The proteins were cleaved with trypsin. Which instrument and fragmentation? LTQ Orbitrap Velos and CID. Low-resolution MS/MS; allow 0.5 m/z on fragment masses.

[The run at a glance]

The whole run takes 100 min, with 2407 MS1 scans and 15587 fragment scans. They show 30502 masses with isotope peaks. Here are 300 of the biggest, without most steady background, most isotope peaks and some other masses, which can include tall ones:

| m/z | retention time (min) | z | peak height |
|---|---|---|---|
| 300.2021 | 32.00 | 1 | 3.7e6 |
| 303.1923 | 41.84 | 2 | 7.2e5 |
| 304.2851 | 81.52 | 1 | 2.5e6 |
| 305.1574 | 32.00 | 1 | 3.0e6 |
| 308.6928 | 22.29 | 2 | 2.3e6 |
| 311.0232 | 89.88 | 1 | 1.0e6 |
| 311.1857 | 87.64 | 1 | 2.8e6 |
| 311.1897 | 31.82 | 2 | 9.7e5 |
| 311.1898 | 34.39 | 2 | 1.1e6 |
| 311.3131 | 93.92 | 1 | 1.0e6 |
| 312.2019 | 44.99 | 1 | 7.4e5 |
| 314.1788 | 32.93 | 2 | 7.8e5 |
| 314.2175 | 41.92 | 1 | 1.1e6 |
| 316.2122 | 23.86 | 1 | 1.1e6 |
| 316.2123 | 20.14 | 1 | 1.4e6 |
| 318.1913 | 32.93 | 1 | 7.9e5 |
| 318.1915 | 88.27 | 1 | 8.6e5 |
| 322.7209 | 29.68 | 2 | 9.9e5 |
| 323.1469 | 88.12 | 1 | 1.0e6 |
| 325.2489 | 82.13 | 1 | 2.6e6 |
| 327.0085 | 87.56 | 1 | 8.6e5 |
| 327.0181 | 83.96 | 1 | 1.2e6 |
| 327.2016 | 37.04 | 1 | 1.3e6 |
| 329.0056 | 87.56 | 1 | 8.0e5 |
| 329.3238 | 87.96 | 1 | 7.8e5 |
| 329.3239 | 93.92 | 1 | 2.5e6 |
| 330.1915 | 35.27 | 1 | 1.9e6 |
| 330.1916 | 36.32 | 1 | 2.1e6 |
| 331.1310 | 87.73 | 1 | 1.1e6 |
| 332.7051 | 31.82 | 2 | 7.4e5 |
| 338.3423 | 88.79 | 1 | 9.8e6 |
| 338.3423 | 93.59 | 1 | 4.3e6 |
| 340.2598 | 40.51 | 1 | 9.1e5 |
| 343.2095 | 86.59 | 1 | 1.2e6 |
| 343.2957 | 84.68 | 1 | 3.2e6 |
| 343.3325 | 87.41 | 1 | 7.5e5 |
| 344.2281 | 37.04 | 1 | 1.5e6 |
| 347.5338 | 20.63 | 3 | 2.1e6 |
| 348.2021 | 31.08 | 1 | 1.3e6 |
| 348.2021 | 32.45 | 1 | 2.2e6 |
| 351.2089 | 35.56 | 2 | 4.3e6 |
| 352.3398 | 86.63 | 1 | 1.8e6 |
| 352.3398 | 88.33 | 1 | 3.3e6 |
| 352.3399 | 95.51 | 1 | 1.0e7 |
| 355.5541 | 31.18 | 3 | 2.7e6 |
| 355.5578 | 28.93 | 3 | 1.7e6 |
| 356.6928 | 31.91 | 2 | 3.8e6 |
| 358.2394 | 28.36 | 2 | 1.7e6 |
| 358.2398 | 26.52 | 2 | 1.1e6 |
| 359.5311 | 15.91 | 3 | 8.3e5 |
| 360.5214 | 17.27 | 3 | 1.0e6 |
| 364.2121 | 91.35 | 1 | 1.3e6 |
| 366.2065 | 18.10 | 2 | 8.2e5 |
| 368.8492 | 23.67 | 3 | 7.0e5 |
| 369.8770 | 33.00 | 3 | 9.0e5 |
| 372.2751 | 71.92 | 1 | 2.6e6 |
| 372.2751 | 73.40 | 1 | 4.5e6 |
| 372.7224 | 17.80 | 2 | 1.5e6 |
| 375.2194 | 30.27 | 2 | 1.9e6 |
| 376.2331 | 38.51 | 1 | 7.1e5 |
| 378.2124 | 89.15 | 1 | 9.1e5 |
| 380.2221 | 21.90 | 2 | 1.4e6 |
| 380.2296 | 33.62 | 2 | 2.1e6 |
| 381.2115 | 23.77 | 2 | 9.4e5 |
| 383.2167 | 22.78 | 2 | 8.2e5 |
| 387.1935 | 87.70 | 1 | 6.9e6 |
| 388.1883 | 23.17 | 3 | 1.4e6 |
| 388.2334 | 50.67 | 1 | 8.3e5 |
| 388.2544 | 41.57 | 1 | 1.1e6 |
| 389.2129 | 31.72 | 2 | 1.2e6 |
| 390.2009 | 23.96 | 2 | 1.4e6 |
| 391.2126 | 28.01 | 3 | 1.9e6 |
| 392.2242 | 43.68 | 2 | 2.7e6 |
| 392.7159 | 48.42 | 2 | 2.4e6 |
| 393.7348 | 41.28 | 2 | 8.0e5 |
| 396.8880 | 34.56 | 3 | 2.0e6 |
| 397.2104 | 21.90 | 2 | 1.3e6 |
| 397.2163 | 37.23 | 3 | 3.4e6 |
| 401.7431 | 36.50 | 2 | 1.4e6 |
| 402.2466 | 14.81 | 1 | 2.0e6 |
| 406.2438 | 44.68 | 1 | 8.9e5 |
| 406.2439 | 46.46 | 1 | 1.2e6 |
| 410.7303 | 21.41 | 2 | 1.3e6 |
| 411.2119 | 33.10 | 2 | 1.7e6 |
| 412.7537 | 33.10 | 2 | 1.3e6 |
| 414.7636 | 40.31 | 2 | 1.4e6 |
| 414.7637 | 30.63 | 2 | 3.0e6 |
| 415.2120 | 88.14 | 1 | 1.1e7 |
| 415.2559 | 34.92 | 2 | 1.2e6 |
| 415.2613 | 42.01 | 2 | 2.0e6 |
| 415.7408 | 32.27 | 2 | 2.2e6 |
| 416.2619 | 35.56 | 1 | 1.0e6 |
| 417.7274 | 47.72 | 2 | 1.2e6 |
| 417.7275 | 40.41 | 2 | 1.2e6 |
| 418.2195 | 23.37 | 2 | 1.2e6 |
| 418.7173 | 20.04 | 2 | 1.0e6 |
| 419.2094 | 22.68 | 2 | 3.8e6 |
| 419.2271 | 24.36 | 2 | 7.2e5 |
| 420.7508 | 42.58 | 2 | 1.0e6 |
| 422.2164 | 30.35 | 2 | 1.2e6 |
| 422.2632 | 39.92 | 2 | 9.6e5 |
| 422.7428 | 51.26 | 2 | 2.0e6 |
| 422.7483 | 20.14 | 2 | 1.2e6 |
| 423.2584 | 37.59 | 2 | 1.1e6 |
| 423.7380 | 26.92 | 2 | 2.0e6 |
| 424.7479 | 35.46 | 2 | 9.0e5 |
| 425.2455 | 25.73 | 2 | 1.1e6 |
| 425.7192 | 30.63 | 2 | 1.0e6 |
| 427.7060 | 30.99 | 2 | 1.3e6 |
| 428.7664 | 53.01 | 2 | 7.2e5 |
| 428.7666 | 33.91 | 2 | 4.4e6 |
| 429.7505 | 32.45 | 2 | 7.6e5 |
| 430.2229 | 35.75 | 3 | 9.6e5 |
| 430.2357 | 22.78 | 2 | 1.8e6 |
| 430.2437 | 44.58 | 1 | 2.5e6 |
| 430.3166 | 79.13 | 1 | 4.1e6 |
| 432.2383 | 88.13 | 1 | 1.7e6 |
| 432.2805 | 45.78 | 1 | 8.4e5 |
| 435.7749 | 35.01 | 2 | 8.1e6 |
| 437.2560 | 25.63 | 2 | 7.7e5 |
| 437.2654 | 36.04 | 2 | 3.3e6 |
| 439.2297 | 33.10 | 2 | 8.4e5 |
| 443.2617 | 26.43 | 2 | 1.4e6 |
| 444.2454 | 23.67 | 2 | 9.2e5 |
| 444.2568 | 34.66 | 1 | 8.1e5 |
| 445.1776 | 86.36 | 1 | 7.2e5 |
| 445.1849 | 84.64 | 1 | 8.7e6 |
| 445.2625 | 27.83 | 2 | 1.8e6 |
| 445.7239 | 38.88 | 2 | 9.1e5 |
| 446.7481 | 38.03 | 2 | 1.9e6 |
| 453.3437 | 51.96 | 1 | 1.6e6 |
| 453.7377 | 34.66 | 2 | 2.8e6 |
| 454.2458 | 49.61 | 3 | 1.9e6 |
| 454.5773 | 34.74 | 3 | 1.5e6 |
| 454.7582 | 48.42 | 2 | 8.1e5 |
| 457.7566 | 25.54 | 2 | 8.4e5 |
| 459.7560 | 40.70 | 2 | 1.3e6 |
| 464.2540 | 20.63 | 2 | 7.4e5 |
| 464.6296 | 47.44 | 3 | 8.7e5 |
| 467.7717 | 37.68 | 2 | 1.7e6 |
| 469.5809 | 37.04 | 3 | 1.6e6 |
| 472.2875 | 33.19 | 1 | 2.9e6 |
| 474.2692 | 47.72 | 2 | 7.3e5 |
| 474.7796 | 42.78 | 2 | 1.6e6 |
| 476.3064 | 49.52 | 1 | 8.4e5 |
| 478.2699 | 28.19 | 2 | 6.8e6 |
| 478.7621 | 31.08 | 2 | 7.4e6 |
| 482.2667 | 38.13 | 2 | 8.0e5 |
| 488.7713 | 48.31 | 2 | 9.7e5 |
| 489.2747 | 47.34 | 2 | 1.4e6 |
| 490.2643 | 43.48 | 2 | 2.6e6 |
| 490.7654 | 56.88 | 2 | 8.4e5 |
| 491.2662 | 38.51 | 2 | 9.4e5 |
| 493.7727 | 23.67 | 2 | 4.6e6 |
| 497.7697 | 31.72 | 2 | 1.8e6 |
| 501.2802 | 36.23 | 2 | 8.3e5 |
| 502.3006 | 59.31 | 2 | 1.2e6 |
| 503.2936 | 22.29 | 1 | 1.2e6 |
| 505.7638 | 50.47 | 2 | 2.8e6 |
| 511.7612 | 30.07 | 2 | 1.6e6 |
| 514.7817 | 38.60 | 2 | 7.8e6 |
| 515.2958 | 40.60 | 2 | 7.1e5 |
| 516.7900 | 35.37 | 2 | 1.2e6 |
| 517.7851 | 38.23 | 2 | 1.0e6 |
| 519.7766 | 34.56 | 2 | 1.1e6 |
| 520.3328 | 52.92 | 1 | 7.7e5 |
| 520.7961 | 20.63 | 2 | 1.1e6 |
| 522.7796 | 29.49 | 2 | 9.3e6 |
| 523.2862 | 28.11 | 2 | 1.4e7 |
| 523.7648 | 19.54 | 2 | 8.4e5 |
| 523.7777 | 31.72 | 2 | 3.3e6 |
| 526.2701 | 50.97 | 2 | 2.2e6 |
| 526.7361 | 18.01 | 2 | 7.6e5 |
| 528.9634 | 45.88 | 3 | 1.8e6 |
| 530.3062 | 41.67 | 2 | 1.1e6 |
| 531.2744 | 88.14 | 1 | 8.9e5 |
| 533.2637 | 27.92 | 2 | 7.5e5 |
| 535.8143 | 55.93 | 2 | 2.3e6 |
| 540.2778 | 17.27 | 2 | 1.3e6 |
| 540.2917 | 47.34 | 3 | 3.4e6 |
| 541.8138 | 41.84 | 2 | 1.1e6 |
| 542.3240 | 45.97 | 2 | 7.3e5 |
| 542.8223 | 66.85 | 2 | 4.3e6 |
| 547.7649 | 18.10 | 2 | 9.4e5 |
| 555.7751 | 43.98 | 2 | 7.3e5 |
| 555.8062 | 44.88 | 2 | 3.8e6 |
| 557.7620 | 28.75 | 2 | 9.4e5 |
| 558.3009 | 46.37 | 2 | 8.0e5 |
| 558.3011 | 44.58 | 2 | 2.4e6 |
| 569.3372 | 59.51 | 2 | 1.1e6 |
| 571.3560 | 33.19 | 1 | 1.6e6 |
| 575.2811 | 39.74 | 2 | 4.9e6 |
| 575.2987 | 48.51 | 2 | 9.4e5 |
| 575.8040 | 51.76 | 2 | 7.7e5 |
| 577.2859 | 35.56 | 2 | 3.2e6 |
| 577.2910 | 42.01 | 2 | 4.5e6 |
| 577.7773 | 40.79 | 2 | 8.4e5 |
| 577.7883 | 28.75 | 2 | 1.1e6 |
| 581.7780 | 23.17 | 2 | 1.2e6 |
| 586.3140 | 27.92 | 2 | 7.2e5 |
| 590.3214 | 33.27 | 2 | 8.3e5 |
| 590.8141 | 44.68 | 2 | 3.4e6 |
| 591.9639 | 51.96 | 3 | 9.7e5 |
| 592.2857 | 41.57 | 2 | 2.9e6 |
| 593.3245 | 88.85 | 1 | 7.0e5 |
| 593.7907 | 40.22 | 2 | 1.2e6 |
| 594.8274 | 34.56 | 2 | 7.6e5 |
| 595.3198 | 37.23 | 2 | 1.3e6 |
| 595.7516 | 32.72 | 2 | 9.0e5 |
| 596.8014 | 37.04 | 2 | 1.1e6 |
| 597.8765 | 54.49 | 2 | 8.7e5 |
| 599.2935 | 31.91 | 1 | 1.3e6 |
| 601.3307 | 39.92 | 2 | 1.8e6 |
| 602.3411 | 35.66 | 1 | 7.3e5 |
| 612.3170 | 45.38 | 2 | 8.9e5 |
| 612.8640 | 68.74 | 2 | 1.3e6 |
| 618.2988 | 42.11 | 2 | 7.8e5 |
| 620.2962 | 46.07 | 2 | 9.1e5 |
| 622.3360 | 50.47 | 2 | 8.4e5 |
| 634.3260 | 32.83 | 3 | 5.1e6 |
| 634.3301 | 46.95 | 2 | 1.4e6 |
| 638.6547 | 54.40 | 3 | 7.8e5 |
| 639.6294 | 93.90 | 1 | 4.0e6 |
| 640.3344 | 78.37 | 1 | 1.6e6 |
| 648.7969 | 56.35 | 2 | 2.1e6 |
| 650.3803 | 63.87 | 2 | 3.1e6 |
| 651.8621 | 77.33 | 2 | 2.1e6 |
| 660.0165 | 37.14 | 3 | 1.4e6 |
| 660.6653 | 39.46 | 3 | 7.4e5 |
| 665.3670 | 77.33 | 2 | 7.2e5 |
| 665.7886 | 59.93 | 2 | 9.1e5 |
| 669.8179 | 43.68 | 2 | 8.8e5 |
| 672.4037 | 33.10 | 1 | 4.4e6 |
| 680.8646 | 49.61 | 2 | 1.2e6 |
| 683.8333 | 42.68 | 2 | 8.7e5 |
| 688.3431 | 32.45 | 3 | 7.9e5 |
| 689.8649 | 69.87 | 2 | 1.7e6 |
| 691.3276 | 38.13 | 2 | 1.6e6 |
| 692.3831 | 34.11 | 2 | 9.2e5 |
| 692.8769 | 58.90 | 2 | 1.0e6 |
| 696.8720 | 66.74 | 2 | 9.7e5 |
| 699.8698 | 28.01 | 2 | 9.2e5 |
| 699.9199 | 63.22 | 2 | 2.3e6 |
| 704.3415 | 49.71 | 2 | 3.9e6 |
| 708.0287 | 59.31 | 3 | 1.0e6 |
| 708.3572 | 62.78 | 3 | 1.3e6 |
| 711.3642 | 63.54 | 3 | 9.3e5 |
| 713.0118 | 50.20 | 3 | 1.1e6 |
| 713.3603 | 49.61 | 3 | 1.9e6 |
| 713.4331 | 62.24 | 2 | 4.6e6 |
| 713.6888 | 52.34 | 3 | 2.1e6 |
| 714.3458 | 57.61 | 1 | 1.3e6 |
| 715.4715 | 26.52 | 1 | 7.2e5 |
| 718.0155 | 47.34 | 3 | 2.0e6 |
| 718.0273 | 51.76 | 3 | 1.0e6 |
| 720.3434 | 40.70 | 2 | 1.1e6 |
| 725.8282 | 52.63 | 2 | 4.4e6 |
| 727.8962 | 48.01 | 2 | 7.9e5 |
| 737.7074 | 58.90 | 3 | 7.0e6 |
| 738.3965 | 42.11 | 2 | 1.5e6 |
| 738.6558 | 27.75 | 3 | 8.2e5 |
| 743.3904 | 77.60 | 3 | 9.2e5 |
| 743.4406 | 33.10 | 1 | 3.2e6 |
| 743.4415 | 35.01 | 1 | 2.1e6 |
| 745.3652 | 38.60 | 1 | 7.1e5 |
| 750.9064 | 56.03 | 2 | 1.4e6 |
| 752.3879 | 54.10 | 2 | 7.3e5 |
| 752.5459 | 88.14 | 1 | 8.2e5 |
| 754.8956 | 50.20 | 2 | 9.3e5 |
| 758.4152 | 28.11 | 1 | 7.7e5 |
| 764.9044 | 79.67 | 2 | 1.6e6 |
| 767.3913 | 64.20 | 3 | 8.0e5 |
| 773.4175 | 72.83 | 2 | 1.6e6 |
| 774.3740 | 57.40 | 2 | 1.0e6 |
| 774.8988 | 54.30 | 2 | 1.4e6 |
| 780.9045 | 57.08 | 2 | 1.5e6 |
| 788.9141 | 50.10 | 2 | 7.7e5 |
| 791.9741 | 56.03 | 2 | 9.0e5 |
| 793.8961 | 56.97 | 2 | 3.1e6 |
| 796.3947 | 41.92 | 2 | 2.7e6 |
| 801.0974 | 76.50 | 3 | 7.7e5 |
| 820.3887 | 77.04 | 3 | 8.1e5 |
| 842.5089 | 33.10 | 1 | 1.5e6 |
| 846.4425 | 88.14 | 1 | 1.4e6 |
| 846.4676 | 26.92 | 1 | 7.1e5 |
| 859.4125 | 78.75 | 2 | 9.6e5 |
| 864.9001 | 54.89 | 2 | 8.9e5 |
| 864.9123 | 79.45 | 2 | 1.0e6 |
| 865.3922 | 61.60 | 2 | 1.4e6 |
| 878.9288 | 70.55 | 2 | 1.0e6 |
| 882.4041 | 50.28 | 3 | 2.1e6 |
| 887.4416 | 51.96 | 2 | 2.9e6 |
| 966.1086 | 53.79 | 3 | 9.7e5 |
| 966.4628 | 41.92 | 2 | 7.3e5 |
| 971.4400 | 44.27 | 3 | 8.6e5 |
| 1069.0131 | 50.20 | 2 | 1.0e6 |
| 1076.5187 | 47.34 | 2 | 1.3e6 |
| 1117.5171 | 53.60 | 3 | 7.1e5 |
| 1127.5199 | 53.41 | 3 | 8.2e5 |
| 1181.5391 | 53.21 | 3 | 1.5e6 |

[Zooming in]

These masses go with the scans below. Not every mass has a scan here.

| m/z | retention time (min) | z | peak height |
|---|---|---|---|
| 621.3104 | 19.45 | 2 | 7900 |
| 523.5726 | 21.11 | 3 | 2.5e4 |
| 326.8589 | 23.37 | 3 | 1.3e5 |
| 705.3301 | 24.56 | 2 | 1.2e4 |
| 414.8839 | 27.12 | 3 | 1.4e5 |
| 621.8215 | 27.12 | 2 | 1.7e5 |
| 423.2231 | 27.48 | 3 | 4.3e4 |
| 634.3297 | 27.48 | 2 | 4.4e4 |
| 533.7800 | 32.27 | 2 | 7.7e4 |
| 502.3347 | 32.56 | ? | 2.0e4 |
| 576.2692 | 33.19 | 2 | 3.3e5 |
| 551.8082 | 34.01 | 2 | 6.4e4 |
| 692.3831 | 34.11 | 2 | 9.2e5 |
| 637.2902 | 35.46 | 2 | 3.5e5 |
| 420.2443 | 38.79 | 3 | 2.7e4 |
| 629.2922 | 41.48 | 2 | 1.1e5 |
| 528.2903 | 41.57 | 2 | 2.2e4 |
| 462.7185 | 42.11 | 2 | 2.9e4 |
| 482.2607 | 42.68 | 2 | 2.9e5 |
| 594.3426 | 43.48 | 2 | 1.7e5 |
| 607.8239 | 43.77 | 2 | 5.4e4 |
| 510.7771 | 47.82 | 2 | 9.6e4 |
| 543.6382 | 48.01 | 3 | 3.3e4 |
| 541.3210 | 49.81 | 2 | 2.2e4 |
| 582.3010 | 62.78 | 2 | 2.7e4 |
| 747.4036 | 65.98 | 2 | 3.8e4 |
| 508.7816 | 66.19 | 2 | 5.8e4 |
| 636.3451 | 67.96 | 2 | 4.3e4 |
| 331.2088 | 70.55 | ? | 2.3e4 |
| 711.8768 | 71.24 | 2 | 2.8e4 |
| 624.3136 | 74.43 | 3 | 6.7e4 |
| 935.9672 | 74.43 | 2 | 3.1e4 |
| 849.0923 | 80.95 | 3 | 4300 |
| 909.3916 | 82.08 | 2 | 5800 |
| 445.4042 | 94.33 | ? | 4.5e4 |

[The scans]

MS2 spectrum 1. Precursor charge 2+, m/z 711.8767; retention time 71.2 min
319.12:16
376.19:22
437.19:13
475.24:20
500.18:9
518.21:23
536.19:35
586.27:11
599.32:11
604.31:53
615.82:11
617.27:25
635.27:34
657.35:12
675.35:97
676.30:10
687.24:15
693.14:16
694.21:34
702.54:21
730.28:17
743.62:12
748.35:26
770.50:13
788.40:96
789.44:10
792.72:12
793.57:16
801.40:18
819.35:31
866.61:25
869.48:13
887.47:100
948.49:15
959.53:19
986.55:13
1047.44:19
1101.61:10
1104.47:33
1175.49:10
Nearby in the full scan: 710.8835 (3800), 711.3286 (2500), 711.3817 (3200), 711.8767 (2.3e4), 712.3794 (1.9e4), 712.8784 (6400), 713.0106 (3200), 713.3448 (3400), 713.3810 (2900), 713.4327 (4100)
Peaks accounted for:
mz,ion
319.12,y3 +ATK
376.19,y4 +G
475.24,y5 +V
604.31,y6 +E
675.35,y7 +A
788.40,y8 +L
887.47,y9 +V
986.55,y10 +V
1101.61,y11 +D
437.19,b4
536.19,b5 +V
635.27,b6 +V
748.35,b7 +L
819.35,b8 +A
948.49,b9 +E
1047.44,b10 +V
1104.47,b11 +G
1175.49,b12 +A
586.27,y6-H2O
657.35,y7-H2O
869.48,y9-H2O
518.21,b5-H2O
617.27,b6-H2O
730.28,b7-H2O
801.40,b8-H2O
676.30,y7 isotope
789.44,y8 isotope
ID: SSFDVVLAEVGATK
Chance of being right: 99%
Other candidates: none

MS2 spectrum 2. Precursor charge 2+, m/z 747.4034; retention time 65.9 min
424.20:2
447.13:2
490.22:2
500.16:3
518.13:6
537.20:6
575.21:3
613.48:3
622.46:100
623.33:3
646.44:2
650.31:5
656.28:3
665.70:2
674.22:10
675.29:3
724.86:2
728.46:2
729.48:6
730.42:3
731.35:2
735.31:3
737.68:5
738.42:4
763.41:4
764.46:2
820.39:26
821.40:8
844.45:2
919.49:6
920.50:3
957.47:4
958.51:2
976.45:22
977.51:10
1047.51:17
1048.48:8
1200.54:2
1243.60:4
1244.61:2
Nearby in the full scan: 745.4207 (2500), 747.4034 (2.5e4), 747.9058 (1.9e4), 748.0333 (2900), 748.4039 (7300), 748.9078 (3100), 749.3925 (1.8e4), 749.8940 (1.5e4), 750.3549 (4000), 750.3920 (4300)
Peaks accounted for:
mz,ion
537.20,y4
650.31,y5 +L
763.41,y6 +L
820.39,y7 +G
919.49,y8 +V
976.45,y9 +G
1047.51,y10 +A
1243.60,y12 +PV
622.46,y12^2
447.13,b4
518.13,b5 +A
575.21,b6 +G
674.22,b7 +V
731.35,b8 +G
844.45,b9 +L
957.47,b10 +L
1200.54,b12 +NE
500.16,b5-H2O
656.28,b7-H2O
738.42,precursor-H2O^2
675.29,b7 isotope
764.46,y6 isotope
821.40,y7 isotope
920.50,y8 isotope
977.51,y9 isotope
1048.48,y10 isotope
1244.61,y12 isotope
ID: YSPVAGVGLLNEFK
Chance of being right: 99%
Other candidates: none

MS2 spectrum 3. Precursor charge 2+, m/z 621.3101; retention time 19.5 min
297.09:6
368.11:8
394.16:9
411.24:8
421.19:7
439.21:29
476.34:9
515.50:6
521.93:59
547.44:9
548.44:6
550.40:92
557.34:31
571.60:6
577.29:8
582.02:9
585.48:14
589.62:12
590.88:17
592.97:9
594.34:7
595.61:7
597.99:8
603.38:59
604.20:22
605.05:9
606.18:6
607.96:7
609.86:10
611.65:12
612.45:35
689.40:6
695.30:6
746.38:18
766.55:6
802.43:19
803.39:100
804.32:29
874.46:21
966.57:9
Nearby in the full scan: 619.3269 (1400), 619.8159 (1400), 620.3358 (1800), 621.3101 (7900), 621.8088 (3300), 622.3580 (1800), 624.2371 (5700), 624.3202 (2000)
Peaks accounted for:
mz,ion
476.34,y4
547.44,y5 +A
689.40,y7 +AA
746.38,y8 +G
803.39,y9 +G
874.46,y10 +A
521.93,y12^2 +PA
550.40,y13^2 +G
297.09,b4
368.11,b5 +A
439.21,b6 +A
695.30,b10
766.55,b11 +A
966.57,b13 +AE
421.19,b6-H2O
411.24,a6
612.45,precursor-H2O^2
804.32,y9 isotope
ID: AAGPAAGGAAAAEEK
Chance of being right: 99%
Other candidates: none

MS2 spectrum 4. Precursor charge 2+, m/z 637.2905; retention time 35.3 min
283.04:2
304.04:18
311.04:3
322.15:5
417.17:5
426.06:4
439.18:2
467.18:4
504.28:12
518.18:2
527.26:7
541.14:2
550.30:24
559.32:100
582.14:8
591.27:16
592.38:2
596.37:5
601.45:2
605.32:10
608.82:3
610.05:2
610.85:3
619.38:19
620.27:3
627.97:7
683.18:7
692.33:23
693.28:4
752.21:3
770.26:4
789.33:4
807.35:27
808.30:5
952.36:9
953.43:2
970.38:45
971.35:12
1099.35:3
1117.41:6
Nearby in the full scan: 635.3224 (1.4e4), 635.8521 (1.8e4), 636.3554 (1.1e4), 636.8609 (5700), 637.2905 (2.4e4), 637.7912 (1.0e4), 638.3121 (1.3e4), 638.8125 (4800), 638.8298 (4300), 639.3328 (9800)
Peaks accounted for:
mz,ion
417.17,y3 +IER
504.28,y4 +S
591.27,y5 +S
692.33,y6 +T
807.35,y7 +D
970.38,y8 +Y
1117.41,y9 +M(ox)
559.32,y9^2
608.82,y10^2 +V
467.18,b4
582.14,b5 +D
683.18,b6 +T
770.26,b7 +S
789.33,y7-H2O
550.30,y9-H2O^2
752.21,b7-H2O
439.18,a4
304.04,b3 or y2
952.36,b9-H2O or y8-H2O
592.38,y5 isotope
693.28,y6 isotope
808.30,y7 isotope
971.35,y8 isotope
ID: GVM(ox)YDTSSIER
Chance of being right: 99%
Other candidates: none

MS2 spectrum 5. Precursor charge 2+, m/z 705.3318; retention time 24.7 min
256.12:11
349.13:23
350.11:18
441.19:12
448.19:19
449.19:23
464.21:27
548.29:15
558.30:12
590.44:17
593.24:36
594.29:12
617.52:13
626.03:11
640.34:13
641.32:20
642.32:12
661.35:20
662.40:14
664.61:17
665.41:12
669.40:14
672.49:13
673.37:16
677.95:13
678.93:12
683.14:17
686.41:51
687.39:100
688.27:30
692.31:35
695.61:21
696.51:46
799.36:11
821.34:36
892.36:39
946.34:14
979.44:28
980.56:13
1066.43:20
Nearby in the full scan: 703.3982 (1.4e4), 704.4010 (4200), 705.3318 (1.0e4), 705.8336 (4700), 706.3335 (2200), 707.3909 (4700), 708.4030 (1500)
Peaks accounted for:
mz,ion
464.21,y4
593.24,y5 +E
692.31,y6 +V
821.34,y7 +E
892.36,y8 +A
979.44,y9 +S
1066.43,y10 +S
946.34,b10
799.36,b9-H2O
696.51,precursor-H2O^2
594.29,y5 isotope
980.56,y9 isotope
ID: GTANSSAEVEAVM(ox)K
Chance of being right: 99%
Other candidates: none

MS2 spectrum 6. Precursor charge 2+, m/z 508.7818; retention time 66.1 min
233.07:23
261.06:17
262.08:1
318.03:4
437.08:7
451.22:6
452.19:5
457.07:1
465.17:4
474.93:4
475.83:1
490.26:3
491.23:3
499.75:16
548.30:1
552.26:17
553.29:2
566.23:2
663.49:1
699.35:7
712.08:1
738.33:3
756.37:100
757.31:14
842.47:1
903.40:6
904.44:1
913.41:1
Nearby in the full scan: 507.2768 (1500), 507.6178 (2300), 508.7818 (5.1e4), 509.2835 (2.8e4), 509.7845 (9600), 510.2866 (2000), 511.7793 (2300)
Peaks accounted for:
mz,ion
451.22,y3 +YLR
552.26,y4 +T
699.35,y5 +F
756.37,y6 +G
903.40,y7 +F
261.06,b2 +LF
318.03,b3 +G
465.17,b4 +F
566.23,b5 +T
842.47,b7 +YL
738.33,y6-H2O
233.07,a2
499.75,precursor-H2O^2
553.29,y4 isotope
757.31,y6 isotope
904.44,y7 isotope
ID: LFGFTYLR
Chance of being right: 99%
Other candidates: none

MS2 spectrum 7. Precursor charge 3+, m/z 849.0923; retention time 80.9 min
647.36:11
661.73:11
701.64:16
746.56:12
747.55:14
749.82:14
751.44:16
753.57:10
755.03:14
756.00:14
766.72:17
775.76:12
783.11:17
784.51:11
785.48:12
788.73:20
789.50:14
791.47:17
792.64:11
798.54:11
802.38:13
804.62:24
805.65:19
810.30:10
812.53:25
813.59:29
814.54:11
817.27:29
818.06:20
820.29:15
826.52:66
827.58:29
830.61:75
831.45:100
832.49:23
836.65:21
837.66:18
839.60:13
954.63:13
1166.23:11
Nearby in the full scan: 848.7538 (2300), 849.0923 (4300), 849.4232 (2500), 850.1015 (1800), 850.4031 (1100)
Peaks accounted for: no ion series assigned
ID: unknown

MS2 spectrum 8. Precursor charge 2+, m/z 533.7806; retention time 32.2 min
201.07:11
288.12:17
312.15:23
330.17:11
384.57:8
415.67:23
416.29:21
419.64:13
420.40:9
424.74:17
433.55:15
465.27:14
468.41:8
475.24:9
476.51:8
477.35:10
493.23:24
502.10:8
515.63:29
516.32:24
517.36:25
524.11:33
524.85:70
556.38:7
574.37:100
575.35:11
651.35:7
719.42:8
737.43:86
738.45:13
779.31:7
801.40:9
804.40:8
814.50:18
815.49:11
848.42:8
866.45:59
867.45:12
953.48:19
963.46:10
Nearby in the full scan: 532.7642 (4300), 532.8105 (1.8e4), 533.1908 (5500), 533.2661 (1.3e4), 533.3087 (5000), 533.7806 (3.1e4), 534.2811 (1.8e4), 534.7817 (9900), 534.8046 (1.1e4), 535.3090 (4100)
Peaks accounted for:
mz,ion
288.12,y2 +LR
416.29,y3 +Q
517.36,y4 +T
574.37,y5 +G
737.43,y6 +Y
866.45,y7 +E
953.48,y8 +S
477.35,y8^2
201.07,b2 +LS
330.17,b3 +E
493.23,b4 +Y
651.35,b6 +GT
779.31,b7 +Q
556.38,y5-H2O
719.42,y6-H2O
848.42,y7-H2O
468.41,y8-H2O^2
312.15,b3-H2O
475.24,b4-H2O
465.27,a4
524.85,precursor-H2O^2
575.35,y5 isotope
738.45,y6 isotope
867.45,y7 isotope
ID: LSEYGTQLR
Chance of being right: 99%
Other candidates: none

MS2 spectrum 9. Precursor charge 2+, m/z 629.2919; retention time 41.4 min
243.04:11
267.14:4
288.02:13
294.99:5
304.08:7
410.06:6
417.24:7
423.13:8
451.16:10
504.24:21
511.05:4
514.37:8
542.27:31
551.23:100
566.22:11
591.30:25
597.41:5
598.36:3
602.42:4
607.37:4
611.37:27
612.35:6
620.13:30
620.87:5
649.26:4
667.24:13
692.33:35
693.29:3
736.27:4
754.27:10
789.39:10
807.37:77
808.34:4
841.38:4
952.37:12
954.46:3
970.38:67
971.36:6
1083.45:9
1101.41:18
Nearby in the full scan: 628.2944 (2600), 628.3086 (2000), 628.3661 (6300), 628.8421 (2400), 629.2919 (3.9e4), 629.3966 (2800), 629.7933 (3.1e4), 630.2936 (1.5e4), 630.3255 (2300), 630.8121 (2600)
Against scan 4, the neutral mass is about 16.00 Da lighter. Shared peaks include scan 4's y3, y4, y5, y6, y7 and y8. Shifted by that mass: scan 4's b4 to 451.16, b5 to 566.22, b6 to 667.24, b7 to 754.27, y9 to 1101.41.
Peaks accounted for:
mz,ion
304.08,y2 +ER
417.24,y3 +I
504.24,y4 +S
591.30,y5 +S
692.33,y6 +T
807.37,y7 +D
970.38,y8 +Y
1101.41,y9 +M
551.23,y9^2
288.02,b3 +GVM
451.16,b4 +Y
566.22,b5 +D
667.24,b6 +T
754.27,b7 +S
841.38,b8 +S
954.46,b9 +I
1083.45,b10 +E
789.39,y7-H2O
952.37,y8-H2O
542.27,y9-H2O^2
649.26,b6-H2O
736.27,b7-H2O
423.13,a4
620.13,precursor-H2O^2
693.29,y6 isotope
808.34,y7 isotope
971.36,y8 isotope
ID: GVMYDTSSIER
Chance of being right: 99%
Other candidates: none

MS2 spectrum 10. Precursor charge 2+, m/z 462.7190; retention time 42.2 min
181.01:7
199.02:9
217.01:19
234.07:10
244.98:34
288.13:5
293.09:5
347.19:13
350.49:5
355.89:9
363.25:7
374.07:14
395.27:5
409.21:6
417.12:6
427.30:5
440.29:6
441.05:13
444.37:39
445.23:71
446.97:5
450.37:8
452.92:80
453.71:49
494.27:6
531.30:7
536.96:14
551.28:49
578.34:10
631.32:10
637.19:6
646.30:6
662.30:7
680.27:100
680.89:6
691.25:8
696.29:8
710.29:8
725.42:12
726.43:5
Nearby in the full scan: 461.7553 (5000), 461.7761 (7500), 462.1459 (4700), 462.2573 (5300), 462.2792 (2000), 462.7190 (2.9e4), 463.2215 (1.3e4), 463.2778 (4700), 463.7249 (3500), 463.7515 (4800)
Peaks accounted for:
mz,ion
234.07,y2 +SK
347.19,y3 +L
494.27,y4 +F
551.28,y5 +G
680.27,y6 +E
244.98,b2 +DE
374.07,b3 +E
691.25,b6 +GFL
662.30,y6-H2O
217.01,a2
ID: DEEGFLSK
Chance of being right: 99%
Other candidates: none

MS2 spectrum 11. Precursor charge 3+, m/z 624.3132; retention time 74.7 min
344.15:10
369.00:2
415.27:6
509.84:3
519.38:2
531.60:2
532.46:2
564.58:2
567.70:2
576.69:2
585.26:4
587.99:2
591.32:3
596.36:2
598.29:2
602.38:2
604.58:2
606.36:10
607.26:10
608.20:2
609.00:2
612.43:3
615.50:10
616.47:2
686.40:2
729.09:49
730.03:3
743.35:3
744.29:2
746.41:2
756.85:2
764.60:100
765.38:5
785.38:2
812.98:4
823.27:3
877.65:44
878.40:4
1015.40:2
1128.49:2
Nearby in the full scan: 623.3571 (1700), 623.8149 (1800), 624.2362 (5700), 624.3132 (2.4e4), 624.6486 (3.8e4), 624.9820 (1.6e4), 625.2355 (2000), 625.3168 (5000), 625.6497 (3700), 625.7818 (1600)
Peaks accounted for:
mz,ion
344.15,y3 +PEV
415.27,y4 +A
615.50,y6 +EA
743.35,y7 +K
686.40,b6
785.38,b7 +V
1015.40,b9 +DD
1128.49,b10 +I
729.09,b13^2 +KEA
764.60,b14^2 +A
812.98,b15^2 +P
877.65,b16^2 +E
616.47,y6 isotope
ID: KDVDDLVDDIKEAAPEV
Chance of being right: 98%
Other candidates: none

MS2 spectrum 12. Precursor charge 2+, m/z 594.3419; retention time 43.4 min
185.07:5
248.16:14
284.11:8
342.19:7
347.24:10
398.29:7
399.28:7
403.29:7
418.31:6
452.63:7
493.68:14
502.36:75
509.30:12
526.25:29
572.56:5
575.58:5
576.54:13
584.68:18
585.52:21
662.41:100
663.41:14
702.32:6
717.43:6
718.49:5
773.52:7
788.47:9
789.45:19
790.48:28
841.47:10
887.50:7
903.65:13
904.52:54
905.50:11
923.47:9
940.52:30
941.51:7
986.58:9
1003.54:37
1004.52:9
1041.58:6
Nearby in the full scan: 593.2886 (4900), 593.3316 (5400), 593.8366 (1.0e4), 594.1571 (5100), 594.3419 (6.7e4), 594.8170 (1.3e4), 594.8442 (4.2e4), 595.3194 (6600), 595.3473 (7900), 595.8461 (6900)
Peaks accounted for:
mz,ion
248.16,y2 +TK
347.24,y3 +V
418.31,y4 +A
662.41,y6 +PF
790.48,y7 +Q
904.52,y8 +N
452.63,y8^2
1003.54,y9 +V
502.36,y9^2
185.07,b2 +AI
284.11,b3 +V
398.29,b4 +N
526.25,b5 +Q
841.47,b8 +PFA
940.52,b9 +V
1041.58,b10 +T
773.52,y7-NH3
887.50,y8-NH3
986.58,y9-NH3
509.30,b5-NH3
923.47,b9-NH3
585.52,precursor-H2O^2
663.41,y6 isotope
905.50,y8 isotope
941.51,b9 isotope
1004.52,y9 isotope
ID: AIVNQPFAVTK
Chance of being right: 99%
Other candidates: none

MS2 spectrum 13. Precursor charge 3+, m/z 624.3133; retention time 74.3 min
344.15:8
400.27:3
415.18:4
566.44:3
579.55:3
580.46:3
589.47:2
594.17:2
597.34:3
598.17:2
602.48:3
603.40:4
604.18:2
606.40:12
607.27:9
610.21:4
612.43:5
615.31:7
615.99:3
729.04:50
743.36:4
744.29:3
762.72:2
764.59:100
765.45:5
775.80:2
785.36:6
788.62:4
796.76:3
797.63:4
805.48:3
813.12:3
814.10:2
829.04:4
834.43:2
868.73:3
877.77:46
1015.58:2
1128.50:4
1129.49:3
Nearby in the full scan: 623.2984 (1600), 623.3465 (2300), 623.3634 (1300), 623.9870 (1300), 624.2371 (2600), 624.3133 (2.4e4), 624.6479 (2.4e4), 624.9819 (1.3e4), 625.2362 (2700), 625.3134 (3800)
The same precursor as scan 11 and at about the same time. Shared peaks include that scan's b13^2, b14^2, b15^2, b16^2, y3, y4, y6 and y7.
Peaks accounted for:
mz,ion
344.15,y3 +PEV
415.18,y4 +A
615.31,y6 +EA
743.36,y7 +K
785.36,b7
1015.58,b9 +DD
1128.50,b10 +I
729.04,b13^2 +KEA
764.59,b14^2 +A
813.12,b15^2 +P
877.77,b16^2 +E
597.34,y6-H2O
744.29,y7 isotope
1129.49,b10 isotope
ID: KDVDDLVDDIKEAAPEV
Chance of being right: 99%
Other candidates: none

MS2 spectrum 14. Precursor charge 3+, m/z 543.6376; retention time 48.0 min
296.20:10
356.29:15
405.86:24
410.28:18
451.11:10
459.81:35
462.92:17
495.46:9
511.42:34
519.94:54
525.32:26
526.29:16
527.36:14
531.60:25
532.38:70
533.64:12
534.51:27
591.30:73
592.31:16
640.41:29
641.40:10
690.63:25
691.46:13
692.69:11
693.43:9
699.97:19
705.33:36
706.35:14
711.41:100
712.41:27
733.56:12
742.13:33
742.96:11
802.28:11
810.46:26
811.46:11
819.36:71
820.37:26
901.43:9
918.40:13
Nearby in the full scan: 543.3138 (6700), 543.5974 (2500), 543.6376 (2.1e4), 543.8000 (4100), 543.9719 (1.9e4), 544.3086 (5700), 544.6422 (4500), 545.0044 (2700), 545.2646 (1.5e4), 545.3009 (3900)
Peaks accounted for:
mz,ion
591.30,y5
296.20,y5^2
705.33,y6 +N
819.36,y7 +N
410.28,y7^2
918.40,y8 +V
459.81,y8^2
495.46,y9^2 +A
640.41,b6
711.41,b7 +A
356.29,b7^2
810.46,b8 +V
405.86,b8^2
462.92,b9^2 +N
519.94,b10^2 +N
742.13,b14^2
901.43,y8-NH3
693.43,b7-H2O
592.31,y5 isotope
641.40,b6 isotope
706.35,y6 isotope
712.41,b7 isotope
811.46,b8 isotope
820.37,y7 isotope
ID: KVLADLAVNNPEAFK
Chance of being right: 99%
Other candidates: none

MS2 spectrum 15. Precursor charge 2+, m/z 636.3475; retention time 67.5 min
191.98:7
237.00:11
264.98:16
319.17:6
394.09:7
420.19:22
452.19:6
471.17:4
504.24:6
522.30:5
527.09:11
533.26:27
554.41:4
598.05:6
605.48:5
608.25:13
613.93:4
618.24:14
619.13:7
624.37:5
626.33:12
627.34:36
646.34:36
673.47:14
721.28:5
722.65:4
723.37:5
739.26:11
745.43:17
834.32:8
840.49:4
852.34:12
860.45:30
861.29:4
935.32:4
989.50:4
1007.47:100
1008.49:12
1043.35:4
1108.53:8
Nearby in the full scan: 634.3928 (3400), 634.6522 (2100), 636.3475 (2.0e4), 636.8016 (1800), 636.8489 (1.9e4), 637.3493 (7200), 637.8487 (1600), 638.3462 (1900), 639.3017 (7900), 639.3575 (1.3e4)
Peaks accounted for:
mz,ion
319.17,y3 +ATK
420.19,y4 +T
533.26,y5 +L
646.34,y6 +L
745.43,y7 +V
860.45,y8 +D
1007.47,y9 +F
504.24,y9^2
1108.53,y10 +T
264.98,b2 +YT
527.09,b4 +FD
626.33,b5 +V
739.26,b6 +L
852.34,b7 +L
989.50,y9-H2O
394.09,b3-H2O
608.25,b5-H2O
721.28,b6-H2O
834.32,b7-H2O
935.32,b8-H2O
237.00,a2
627.34,precursor-H2O^2
861.29,y8 isotope
1008.49,y9 isotope
ID: YTFDVLLTATK
Chance of being right: 99%
Other candidates: none

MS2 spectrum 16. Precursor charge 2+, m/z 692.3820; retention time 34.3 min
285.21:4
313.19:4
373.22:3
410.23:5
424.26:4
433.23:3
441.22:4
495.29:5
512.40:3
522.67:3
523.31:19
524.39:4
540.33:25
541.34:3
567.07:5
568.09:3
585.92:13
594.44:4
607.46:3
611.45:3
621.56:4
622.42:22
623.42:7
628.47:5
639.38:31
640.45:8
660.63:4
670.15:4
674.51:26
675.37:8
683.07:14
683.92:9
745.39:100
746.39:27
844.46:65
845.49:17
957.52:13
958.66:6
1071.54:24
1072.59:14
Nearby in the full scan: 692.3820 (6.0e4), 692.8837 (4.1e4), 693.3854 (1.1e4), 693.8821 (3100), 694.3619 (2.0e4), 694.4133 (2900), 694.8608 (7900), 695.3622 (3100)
Peaks accounted for: no ion series assigned
ID: not identified

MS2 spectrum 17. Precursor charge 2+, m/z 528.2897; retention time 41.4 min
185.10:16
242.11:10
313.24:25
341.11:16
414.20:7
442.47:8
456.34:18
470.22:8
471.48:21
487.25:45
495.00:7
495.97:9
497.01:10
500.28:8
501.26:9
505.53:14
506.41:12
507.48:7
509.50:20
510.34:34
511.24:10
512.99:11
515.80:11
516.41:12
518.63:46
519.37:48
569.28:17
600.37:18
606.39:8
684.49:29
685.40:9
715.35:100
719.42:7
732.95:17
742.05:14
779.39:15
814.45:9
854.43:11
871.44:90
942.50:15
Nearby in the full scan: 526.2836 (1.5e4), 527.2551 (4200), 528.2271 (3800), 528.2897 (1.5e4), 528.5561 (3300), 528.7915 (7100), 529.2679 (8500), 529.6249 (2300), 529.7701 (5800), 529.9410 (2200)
Peaks accounted for:
mz,ion
487.25,y4
600.37,y5 +I
715.35,y6 +D
814.45,y7 +V
871.44,y8 +G
942.50,y9 +A
185.10,b2 +IA
242.11,b3 +G
341.11,b4 +V
456.34,b5 +D
569.28,b6 +I
470.22,y4-NH3
854.43,y8-NH3
313.24,a4
519.37,precursor-H2O^2
ID: IAGVDIPNEK
Chance of being right: 99%
Other candidates: none

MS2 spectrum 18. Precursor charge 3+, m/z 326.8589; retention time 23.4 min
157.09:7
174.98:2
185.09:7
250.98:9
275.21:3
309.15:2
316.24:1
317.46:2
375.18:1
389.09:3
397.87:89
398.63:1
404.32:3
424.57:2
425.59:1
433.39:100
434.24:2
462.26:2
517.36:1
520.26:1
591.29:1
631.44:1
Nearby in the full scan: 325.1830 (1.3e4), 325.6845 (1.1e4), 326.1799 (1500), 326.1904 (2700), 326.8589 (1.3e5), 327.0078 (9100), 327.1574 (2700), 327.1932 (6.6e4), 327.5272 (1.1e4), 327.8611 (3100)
Peaks accounted for:
mz,ion
275.21,y2 +KK
404.32,y3 +E
517.36,y4 +I
631.44,y5 +N
397.87,y6^2 +Y
433.39,y7^2 +A
185.09,b2 +LA
462.26,b4 +YN
250.98,y4-NH3^2
157.09,a2
ID: LAYNIEKK
Chance of being right: 99%
Other candidates: none

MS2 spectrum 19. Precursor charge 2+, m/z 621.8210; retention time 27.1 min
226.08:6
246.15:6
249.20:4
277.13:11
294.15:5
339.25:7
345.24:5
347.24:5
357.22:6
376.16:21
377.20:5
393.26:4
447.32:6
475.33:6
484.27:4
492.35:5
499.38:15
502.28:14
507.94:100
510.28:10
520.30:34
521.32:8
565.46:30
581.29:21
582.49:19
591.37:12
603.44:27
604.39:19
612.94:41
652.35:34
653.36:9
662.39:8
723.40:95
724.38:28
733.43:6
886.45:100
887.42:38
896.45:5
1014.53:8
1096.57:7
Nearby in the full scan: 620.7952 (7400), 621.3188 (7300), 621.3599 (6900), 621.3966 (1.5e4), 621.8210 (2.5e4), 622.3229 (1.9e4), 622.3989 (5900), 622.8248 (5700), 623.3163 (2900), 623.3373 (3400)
Peaks accounted for:
mz,ion
347.24,y3 +AEK
510.28,y4 +Y
581.29,y5 +A
652.35,y6 +A
723.40,y7 +A
886.45,y8 +Y
1014.53,y9 +K
507.94,y9^2
565.46,y10^2 +D
357.22,b3 +LDK
520.30,b4 +Y
591.37,b5 +A
662.39,b6 +A
733.43,b7 +A
896.45,b8 +Y
484.27,b9^2 +A
1096.57,b10 +E
339.25,b3-H2O
502.28,b4-H2O
612.94,precursor-H2O^2
521.32,b4 isotope
653.36,y6 isotope
724.38,y7 isotope
887.42,y8 isotope
ID: LDKYAAAYAEK
Chance of being right: 99%
Other candidates: none

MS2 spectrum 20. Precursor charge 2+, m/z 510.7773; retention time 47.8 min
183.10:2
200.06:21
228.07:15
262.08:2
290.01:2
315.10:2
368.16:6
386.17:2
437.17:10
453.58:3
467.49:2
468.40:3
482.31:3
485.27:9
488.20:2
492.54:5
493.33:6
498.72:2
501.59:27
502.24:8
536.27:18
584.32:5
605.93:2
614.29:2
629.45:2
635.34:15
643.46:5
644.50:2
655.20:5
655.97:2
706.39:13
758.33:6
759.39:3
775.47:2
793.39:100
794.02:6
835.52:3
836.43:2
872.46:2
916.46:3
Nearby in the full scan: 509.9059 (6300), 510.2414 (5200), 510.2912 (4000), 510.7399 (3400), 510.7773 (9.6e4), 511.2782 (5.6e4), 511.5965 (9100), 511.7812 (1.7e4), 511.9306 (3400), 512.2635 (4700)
Peaks accounted for:
mz,ion
290.01,y2 +DR
437.17,y3 +F
536.27,y4 +V
635.34,y5 +V
706.39,y6 +A
793.39,y7 +S
228.07,b2 +NI
315.10,b3 +S
386.17,b4 +A
485.27,b5 +V
584.32,b6 +V
775.47,y7-H2O
368.16,b4-H2O
200.06,a2
501.59,precursor-H2O^2
ID: NISAVVFDR
Chance of being right: 99%
Other candidates: none

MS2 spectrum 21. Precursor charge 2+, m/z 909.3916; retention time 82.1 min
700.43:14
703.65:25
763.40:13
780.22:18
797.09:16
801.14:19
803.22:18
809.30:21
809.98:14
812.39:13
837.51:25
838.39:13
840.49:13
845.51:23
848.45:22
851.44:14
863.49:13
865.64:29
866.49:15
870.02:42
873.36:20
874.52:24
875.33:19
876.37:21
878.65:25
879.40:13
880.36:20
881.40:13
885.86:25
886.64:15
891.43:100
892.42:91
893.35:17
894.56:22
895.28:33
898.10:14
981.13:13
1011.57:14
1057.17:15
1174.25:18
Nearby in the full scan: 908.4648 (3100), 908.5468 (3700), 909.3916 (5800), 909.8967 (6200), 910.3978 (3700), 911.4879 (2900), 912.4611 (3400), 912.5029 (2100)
Peaks accounted for: no ion series assigned
ID: unknown

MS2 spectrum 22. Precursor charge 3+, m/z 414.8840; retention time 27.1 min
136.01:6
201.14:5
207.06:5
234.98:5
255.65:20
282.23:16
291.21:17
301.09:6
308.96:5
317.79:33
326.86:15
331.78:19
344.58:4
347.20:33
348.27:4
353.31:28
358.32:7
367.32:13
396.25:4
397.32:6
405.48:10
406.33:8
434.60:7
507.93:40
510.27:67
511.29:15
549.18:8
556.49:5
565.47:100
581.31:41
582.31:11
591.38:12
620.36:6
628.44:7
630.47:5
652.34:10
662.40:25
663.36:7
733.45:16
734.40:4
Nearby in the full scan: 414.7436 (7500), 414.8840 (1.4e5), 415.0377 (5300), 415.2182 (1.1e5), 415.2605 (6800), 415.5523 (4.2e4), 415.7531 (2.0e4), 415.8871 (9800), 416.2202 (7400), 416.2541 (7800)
Same neutral mass as scan 19, at another charge and at about the same time. The peaks in common include that scan's b6, b7, y3, y4, y5, y6, y9^2 and y10^2.
Peaks accounted for:
mz,ion
347.20,y3 +AEK
510.27,y4 +Y
255.65,y4^2
581.31,y5 +A
291.21,y5^2
652.34,y6 +A
326.86,y6^2
507.93,y9^2 +KYA
565.47,y10^2 +D
591.38,b5
662.40,b6 +A
331.78,b6^2
733.45,b7 +A
367.32,b7^2
549.18,b10^2 +YAE
282.23,y5-H2O^2
317.79,y6-H2O^2
353.31,y7-H2O^2
358.32,b7-H2O^2
201.14,a2
136.01,imm(Y)
511.29,y4 isotope
582.31,y5 isotope
663.36,b6 isotope
734.40,b7 isotope
ID: LDKYAAAYAEK
Chance of being right: 99%
Other candidates: none

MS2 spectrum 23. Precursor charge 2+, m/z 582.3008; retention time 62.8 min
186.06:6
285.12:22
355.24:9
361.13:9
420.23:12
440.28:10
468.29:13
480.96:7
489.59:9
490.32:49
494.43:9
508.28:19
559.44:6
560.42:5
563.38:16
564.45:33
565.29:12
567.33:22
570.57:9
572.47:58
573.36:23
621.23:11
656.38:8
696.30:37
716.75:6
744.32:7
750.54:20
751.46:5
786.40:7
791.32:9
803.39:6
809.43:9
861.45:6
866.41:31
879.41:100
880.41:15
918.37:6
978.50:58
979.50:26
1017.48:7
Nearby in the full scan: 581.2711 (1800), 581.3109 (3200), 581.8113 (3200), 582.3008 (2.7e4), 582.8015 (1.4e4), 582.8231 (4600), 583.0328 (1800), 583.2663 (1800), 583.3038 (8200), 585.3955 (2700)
Peaks accounted for:
mz,ion
361.13,y3 +DVK
508.28,y4 +F
621.23,y5 +I
750.54,y6 +E
879.41,y7 +E
440.28,y7^2
978.50,y8 +V
186.06,b2 +NA
285.12,b3 +V
656.38,b6 +EEI
803.39,b7 +F
918.37,b8 +D
1017.48,b9 +V
861.45,y7-H2O
480.96,y8-H2O^2
786.40,b7-NH3
751.46,y6 isotope
880.41,y7 isotope
979.50,y8 isotope
ID: NAVEEIFDVK
Chance of being right: 99%
Other candidates: none

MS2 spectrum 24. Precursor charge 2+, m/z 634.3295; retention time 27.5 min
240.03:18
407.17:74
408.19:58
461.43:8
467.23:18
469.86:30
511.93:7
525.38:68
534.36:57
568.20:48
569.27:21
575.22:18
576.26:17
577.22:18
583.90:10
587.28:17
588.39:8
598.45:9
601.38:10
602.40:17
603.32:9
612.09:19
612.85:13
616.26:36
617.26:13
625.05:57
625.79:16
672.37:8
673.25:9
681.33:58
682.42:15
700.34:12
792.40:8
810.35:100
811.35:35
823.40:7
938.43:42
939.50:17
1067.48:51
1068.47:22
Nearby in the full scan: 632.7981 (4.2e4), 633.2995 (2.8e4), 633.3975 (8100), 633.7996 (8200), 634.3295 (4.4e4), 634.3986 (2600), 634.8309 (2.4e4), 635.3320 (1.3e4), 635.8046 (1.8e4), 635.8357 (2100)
Peaks accounted for:
mz,ion
467.23,y3 +YER
568.20,y4 +T
681.33,y5 +L
810.35,y6 +E
938.43,y7 +K
469.86,y7^2
1067.48,y8 +E
534.36,y8^2
583.90,y9^2 +V
587.28,b5
700.34,b6 +L
792.40,y6-H2O
672.37,a6
625.05,precursor-H2O^2
588.39,b5 isotope
682.42,y5 isotope
811.35,y6 isotope
939.50,y7 isotope
1068.47,y8 isotope
ID: TVEKELTYER
Chance of being right: 99%
Other candidates: none

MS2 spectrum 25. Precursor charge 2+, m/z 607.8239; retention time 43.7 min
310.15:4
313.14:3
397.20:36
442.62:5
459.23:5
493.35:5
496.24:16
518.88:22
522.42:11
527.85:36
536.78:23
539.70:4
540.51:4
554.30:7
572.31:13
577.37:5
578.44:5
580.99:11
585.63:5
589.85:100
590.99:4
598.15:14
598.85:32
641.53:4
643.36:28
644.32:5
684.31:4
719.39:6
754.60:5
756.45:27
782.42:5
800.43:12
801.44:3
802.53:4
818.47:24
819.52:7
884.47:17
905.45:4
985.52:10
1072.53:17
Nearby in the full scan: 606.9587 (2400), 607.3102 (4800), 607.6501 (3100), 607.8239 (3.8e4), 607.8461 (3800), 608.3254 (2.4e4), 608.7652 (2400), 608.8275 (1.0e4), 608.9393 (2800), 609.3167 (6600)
Peaks accounted for:
mz,ion
310.15,y2 +YK
397.20,y3 +S
496.24,y4 +V
643.36,y5 +F
756.45,y6 +L
884.47,y7 +Q
985.52,y8 +T
493.35,y8^2
1072.53,y9 +S
536.78,y9^2
459.23,b5
572.31,b6 +L
719.39,b7 +F
818.47,b8 +V
905.45,b9 +S
527.85,y9-H2O^2
313.14,b4-H2O
554.30,b6-H2O
800.43,b8-H2O
598.85,precursor-H2O^2
644.32,y5 isotope
819.52,b8 isotope
ID: AASTQLFVSYK
Chance of being right: 99%
Other candidates: none

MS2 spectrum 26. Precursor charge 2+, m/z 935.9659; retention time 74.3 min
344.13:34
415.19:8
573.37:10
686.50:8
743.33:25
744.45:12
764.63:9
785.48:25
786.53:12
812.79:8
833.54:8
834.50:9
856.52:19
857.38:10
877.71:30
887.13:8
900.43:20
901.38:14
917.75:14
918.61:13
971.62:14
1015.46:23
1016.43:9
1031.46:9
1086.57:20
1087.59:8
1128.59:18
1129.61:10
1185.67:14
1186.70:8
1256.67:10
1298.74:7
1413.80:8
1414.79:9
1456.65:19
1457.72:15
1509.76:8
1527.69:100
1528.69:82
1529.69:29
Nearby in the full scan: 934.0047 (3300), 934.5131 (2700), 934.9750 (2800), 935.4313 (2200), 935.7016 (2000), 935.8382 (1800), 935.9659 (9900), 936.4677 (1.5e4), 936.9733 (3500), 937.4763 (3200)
Same neutral mass as scan 11, in a different charge state and at about the same time. Shared peaks include that scan's b7, b9, b10, b15^2, b16^2, y3, y4 and y7.
Peaks accounted for:
mz,ion
344.13,y3 +PEV
415.19,y4 +A
743.33,y7 +KEA
856.52,y8 +I
971.62,y9 +D
1086.57,y10 +D
1185.67,y11 +V
1298.74,y12 +L
1413.80,y13 +D
573.37,b5
686.50,b6 +L
785.48,b7 +V
900.43,b8 +D
1015.46,b9 +D
1128.59,b10 +I
1256.67,b11 +K
1456.65,b13 +EA
1527.69,b14 +A
812.79,b15^2 +P
877.71,b16^2 +E
1509.76,b14-H2O
744.45,y7 isotope
786.53,b7 isotope
857.38,y8 isotope
901.38,b8 isotope
1016.43,b9 isotope
1087.59,y10 isotope
1129.61,b10 isotope
1186.70,y11 isotope
1457.72,b13 isotope
ID: KDVDDLVDDIKEAAPEV
Chance of being right: 99%
Other candidates: none

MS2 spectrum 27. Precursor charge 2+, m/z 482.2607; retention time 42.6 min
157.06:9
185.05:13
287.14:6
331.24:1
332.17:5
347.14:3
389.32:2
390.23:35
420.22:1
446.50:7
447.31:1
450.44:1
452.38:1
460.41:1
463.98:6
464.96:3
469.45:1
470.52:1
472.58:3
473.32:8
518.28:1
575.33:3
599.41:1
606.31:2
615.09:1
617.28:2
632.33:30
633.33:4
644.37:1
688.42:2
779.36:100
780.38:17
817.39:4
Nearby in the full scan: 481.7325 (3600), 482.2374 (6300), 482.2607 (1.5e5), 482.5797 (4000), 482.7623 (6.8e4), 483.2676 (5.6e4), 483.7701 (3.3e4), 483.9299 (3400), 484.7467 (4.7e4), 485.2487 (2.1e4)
Peaks accounted for:
mz,ion
347.14,y3 +AEK
575.33,y5 +EV
632.33,y6 +G
779.36,y7 +F
390.23,y7^2
185.05,b2 +AL
332.17,b3 +F
518.28,b5 +GE
617.28,b6 +V
688.42,b7 +A
817.39,b8 +E
157.06,a2
473.32,precursor-H2O^2
633.33,y6 isotope
780.38,y7 isotope
ID: ALFGEVAEK
Chance of being right: 99%
Other candidates: none

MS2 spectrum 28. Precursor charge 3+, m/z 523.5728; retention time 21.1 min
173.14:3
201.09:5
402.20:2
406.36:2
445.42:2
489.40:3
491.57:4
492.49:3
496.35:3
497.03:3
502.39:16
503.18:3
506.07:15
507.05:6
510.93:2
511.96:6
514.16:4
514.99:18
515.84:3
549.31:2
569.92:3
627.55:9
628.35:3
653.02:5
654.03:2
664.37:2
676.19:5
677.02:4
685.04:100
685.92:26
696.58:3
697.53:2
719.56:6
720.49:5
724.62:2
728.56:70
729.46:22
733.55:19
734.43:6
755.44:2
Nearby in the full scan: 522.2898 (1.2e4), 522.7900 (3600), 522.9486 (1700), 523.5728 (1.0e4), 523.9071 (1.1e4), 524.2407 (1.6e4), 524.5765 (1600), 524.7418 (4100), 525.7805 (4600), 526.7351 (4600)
Peaks accounted for:
mz,ion
402.20,y3 +INR
549.31,y4 +M(ox)
664.37,y5 +D
406.36,y6^2 +M(ox)
506.07,y8^2 +AQ
569.92,y9^2 +K
627.55,y10^2 +D
685.04,y11^2 +D
728.56,y12^2 +S
201.09,b2 +LS
510.93,b9^2
173.14,a2
ID: LSDDKAQM(ox)DM(ox)INR
Chance of being right: 99%
Other candidates: none

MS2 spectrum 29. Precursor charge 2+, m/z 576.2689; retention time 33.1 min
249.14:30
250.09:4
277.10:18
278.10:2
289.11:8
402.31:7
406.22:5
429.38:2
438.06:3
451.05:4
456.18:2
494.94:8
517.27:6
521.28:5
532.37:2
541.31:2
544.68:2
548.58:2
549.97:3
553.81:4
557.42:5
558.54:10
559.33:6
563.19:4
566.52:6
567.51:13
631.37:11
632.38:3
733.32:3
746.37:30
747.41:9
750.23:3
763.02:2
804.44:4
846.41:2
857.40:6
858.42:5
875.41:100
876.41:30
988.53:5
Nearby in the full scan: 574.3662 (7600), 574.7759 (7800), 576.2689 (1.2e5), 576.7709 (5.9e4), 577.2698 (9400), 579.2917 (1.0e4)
Peaks accounted for:
mz,ion
289.11,y2 +NR
402.31,y3 +I
517.27,y4 +D
631.37,y5 +N
746.37,y6 +D
875.41,y7 +E
988.53,y8 +L
494.94,y8^2
277.10,b2 +YL
406.22,b3 +E
521.28,b4 +D
750.23,b6 +ND
857.40,y7-H2O
733.32,b6-NH3
846.41,b7-NH3
249.14,a2
567.51,precursor-H2O^2
632.38,y5 isotope
747.41,y6 isotope
876.41,y7 isotope
ID: YLEDNDINR
Chance of being right: 99%
Other candidates: none

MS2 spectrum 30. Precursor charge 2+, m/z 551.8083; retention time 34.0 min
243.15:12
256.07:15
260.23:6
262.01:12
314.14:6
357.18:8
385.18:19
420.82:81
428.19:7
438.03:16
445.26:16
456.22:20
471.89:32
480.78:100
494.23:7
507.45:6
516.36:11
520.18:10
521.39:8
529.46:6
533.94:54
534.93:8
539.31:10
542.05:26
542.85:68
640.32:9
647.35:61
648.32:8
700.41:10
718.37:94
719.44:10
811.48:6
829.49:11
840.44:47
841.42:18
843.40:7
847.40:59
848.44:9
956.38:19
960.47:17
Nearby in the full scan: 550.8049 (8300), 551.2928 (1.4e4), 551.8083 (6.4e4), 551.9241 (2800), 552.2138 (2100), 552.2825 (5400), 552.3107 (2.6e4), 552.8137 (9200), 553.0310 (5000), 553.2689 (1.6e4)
Peaks accounted for:
mz,ion
260.23,y2 +LK
445.26,y4 +NA
647.35,y6 +TT
718.37,y7 +A
847.40,y8 +E
960.47,y9 +L
480.78,y9^2
516.36,y10^2 +A
256.07,b3 +AAL
385.18,b4 +E
456.22,b5 +A
843.40,b9
956.38,b10 +L
243.15,y2-NH3
314.14,y3-NH3
700.41,y7-H2O
829.49,y8-H2O
471.89,y9-H2O^2
507.45,y10-H2O^2
539.31,b6-H2O
640.32,b7-H2O
357.18,a4
542.85,precursor-H2O^2
648.32,y6 isotope
719.44,y7 isotope
848.44,y8 isotope
ID: AALEATTNALK
Chance of being right: 99%
Other candidates: none

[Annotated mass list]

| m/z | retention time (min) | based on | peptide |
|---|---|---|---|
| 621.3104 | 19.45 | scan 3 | AAGPAAGGAAAAEEK |
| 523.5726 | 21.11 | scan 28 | LSDDKAQM(ox)DM(ox)INR |
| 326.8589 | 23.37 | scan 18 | LAYNIEKK |
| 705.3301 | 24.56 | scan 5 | GTANSSAEVEAVM(ox)K |
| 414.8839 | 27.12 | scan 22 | LDKYAAAYAEK |
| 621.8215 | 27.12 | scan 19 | LDKYAAAYAEK |
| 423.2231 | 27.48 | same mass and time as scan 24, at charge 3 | TVEKELTYER |
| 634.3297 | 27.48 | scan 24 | TVEKELTYER |
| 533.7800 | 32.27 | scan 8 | LSEYGTQLR |
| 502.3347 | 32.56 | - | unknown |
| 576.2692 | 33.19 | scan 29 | YLEDNDINR |
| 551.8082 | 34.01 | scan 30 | AALEATTNALK |
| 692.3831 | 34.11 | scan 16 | unknown |
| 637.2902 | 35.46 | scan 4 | GVM(ox)YDTSSIER |
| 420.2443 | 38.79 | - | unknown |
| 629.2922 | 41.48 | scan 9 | GVMYDTSSIER |
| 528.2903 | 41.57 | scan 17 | IAGVDIPNEK |
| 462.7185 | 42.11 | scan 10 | DEEGFLSK |
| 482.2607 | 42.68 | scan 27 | ALFGEVAEK |
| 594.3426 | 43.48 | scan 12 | AIVNQPFAVTK |
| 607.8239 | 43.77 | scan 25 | AASTQLFVSYK |
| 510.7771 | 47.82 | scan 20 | NISAVVFDR |
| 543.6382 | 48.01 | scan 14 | KVLADLAVNNPEAFK |
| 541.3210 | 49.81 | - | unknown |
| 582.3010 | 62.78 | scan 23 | NAVEEIFDVK |
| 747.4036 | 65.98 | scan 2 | YSPVAGVGLLNEFK |
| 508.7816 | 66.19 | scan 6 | LFGFTYLR |
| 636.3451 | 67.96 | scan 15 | YTFDVLLTATK |
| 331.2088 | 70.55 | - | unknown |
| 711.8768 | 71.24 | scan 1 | SSFDVVLAEVGATK |
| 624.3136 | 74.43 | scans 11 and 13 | KDVDDLVDDIKEAAPEV |
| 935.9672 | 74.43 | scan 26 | KDVDDLVDDIKEAAPEV |
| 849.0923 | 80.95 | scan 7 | unknown |
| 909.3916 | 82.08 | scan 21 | unknown |
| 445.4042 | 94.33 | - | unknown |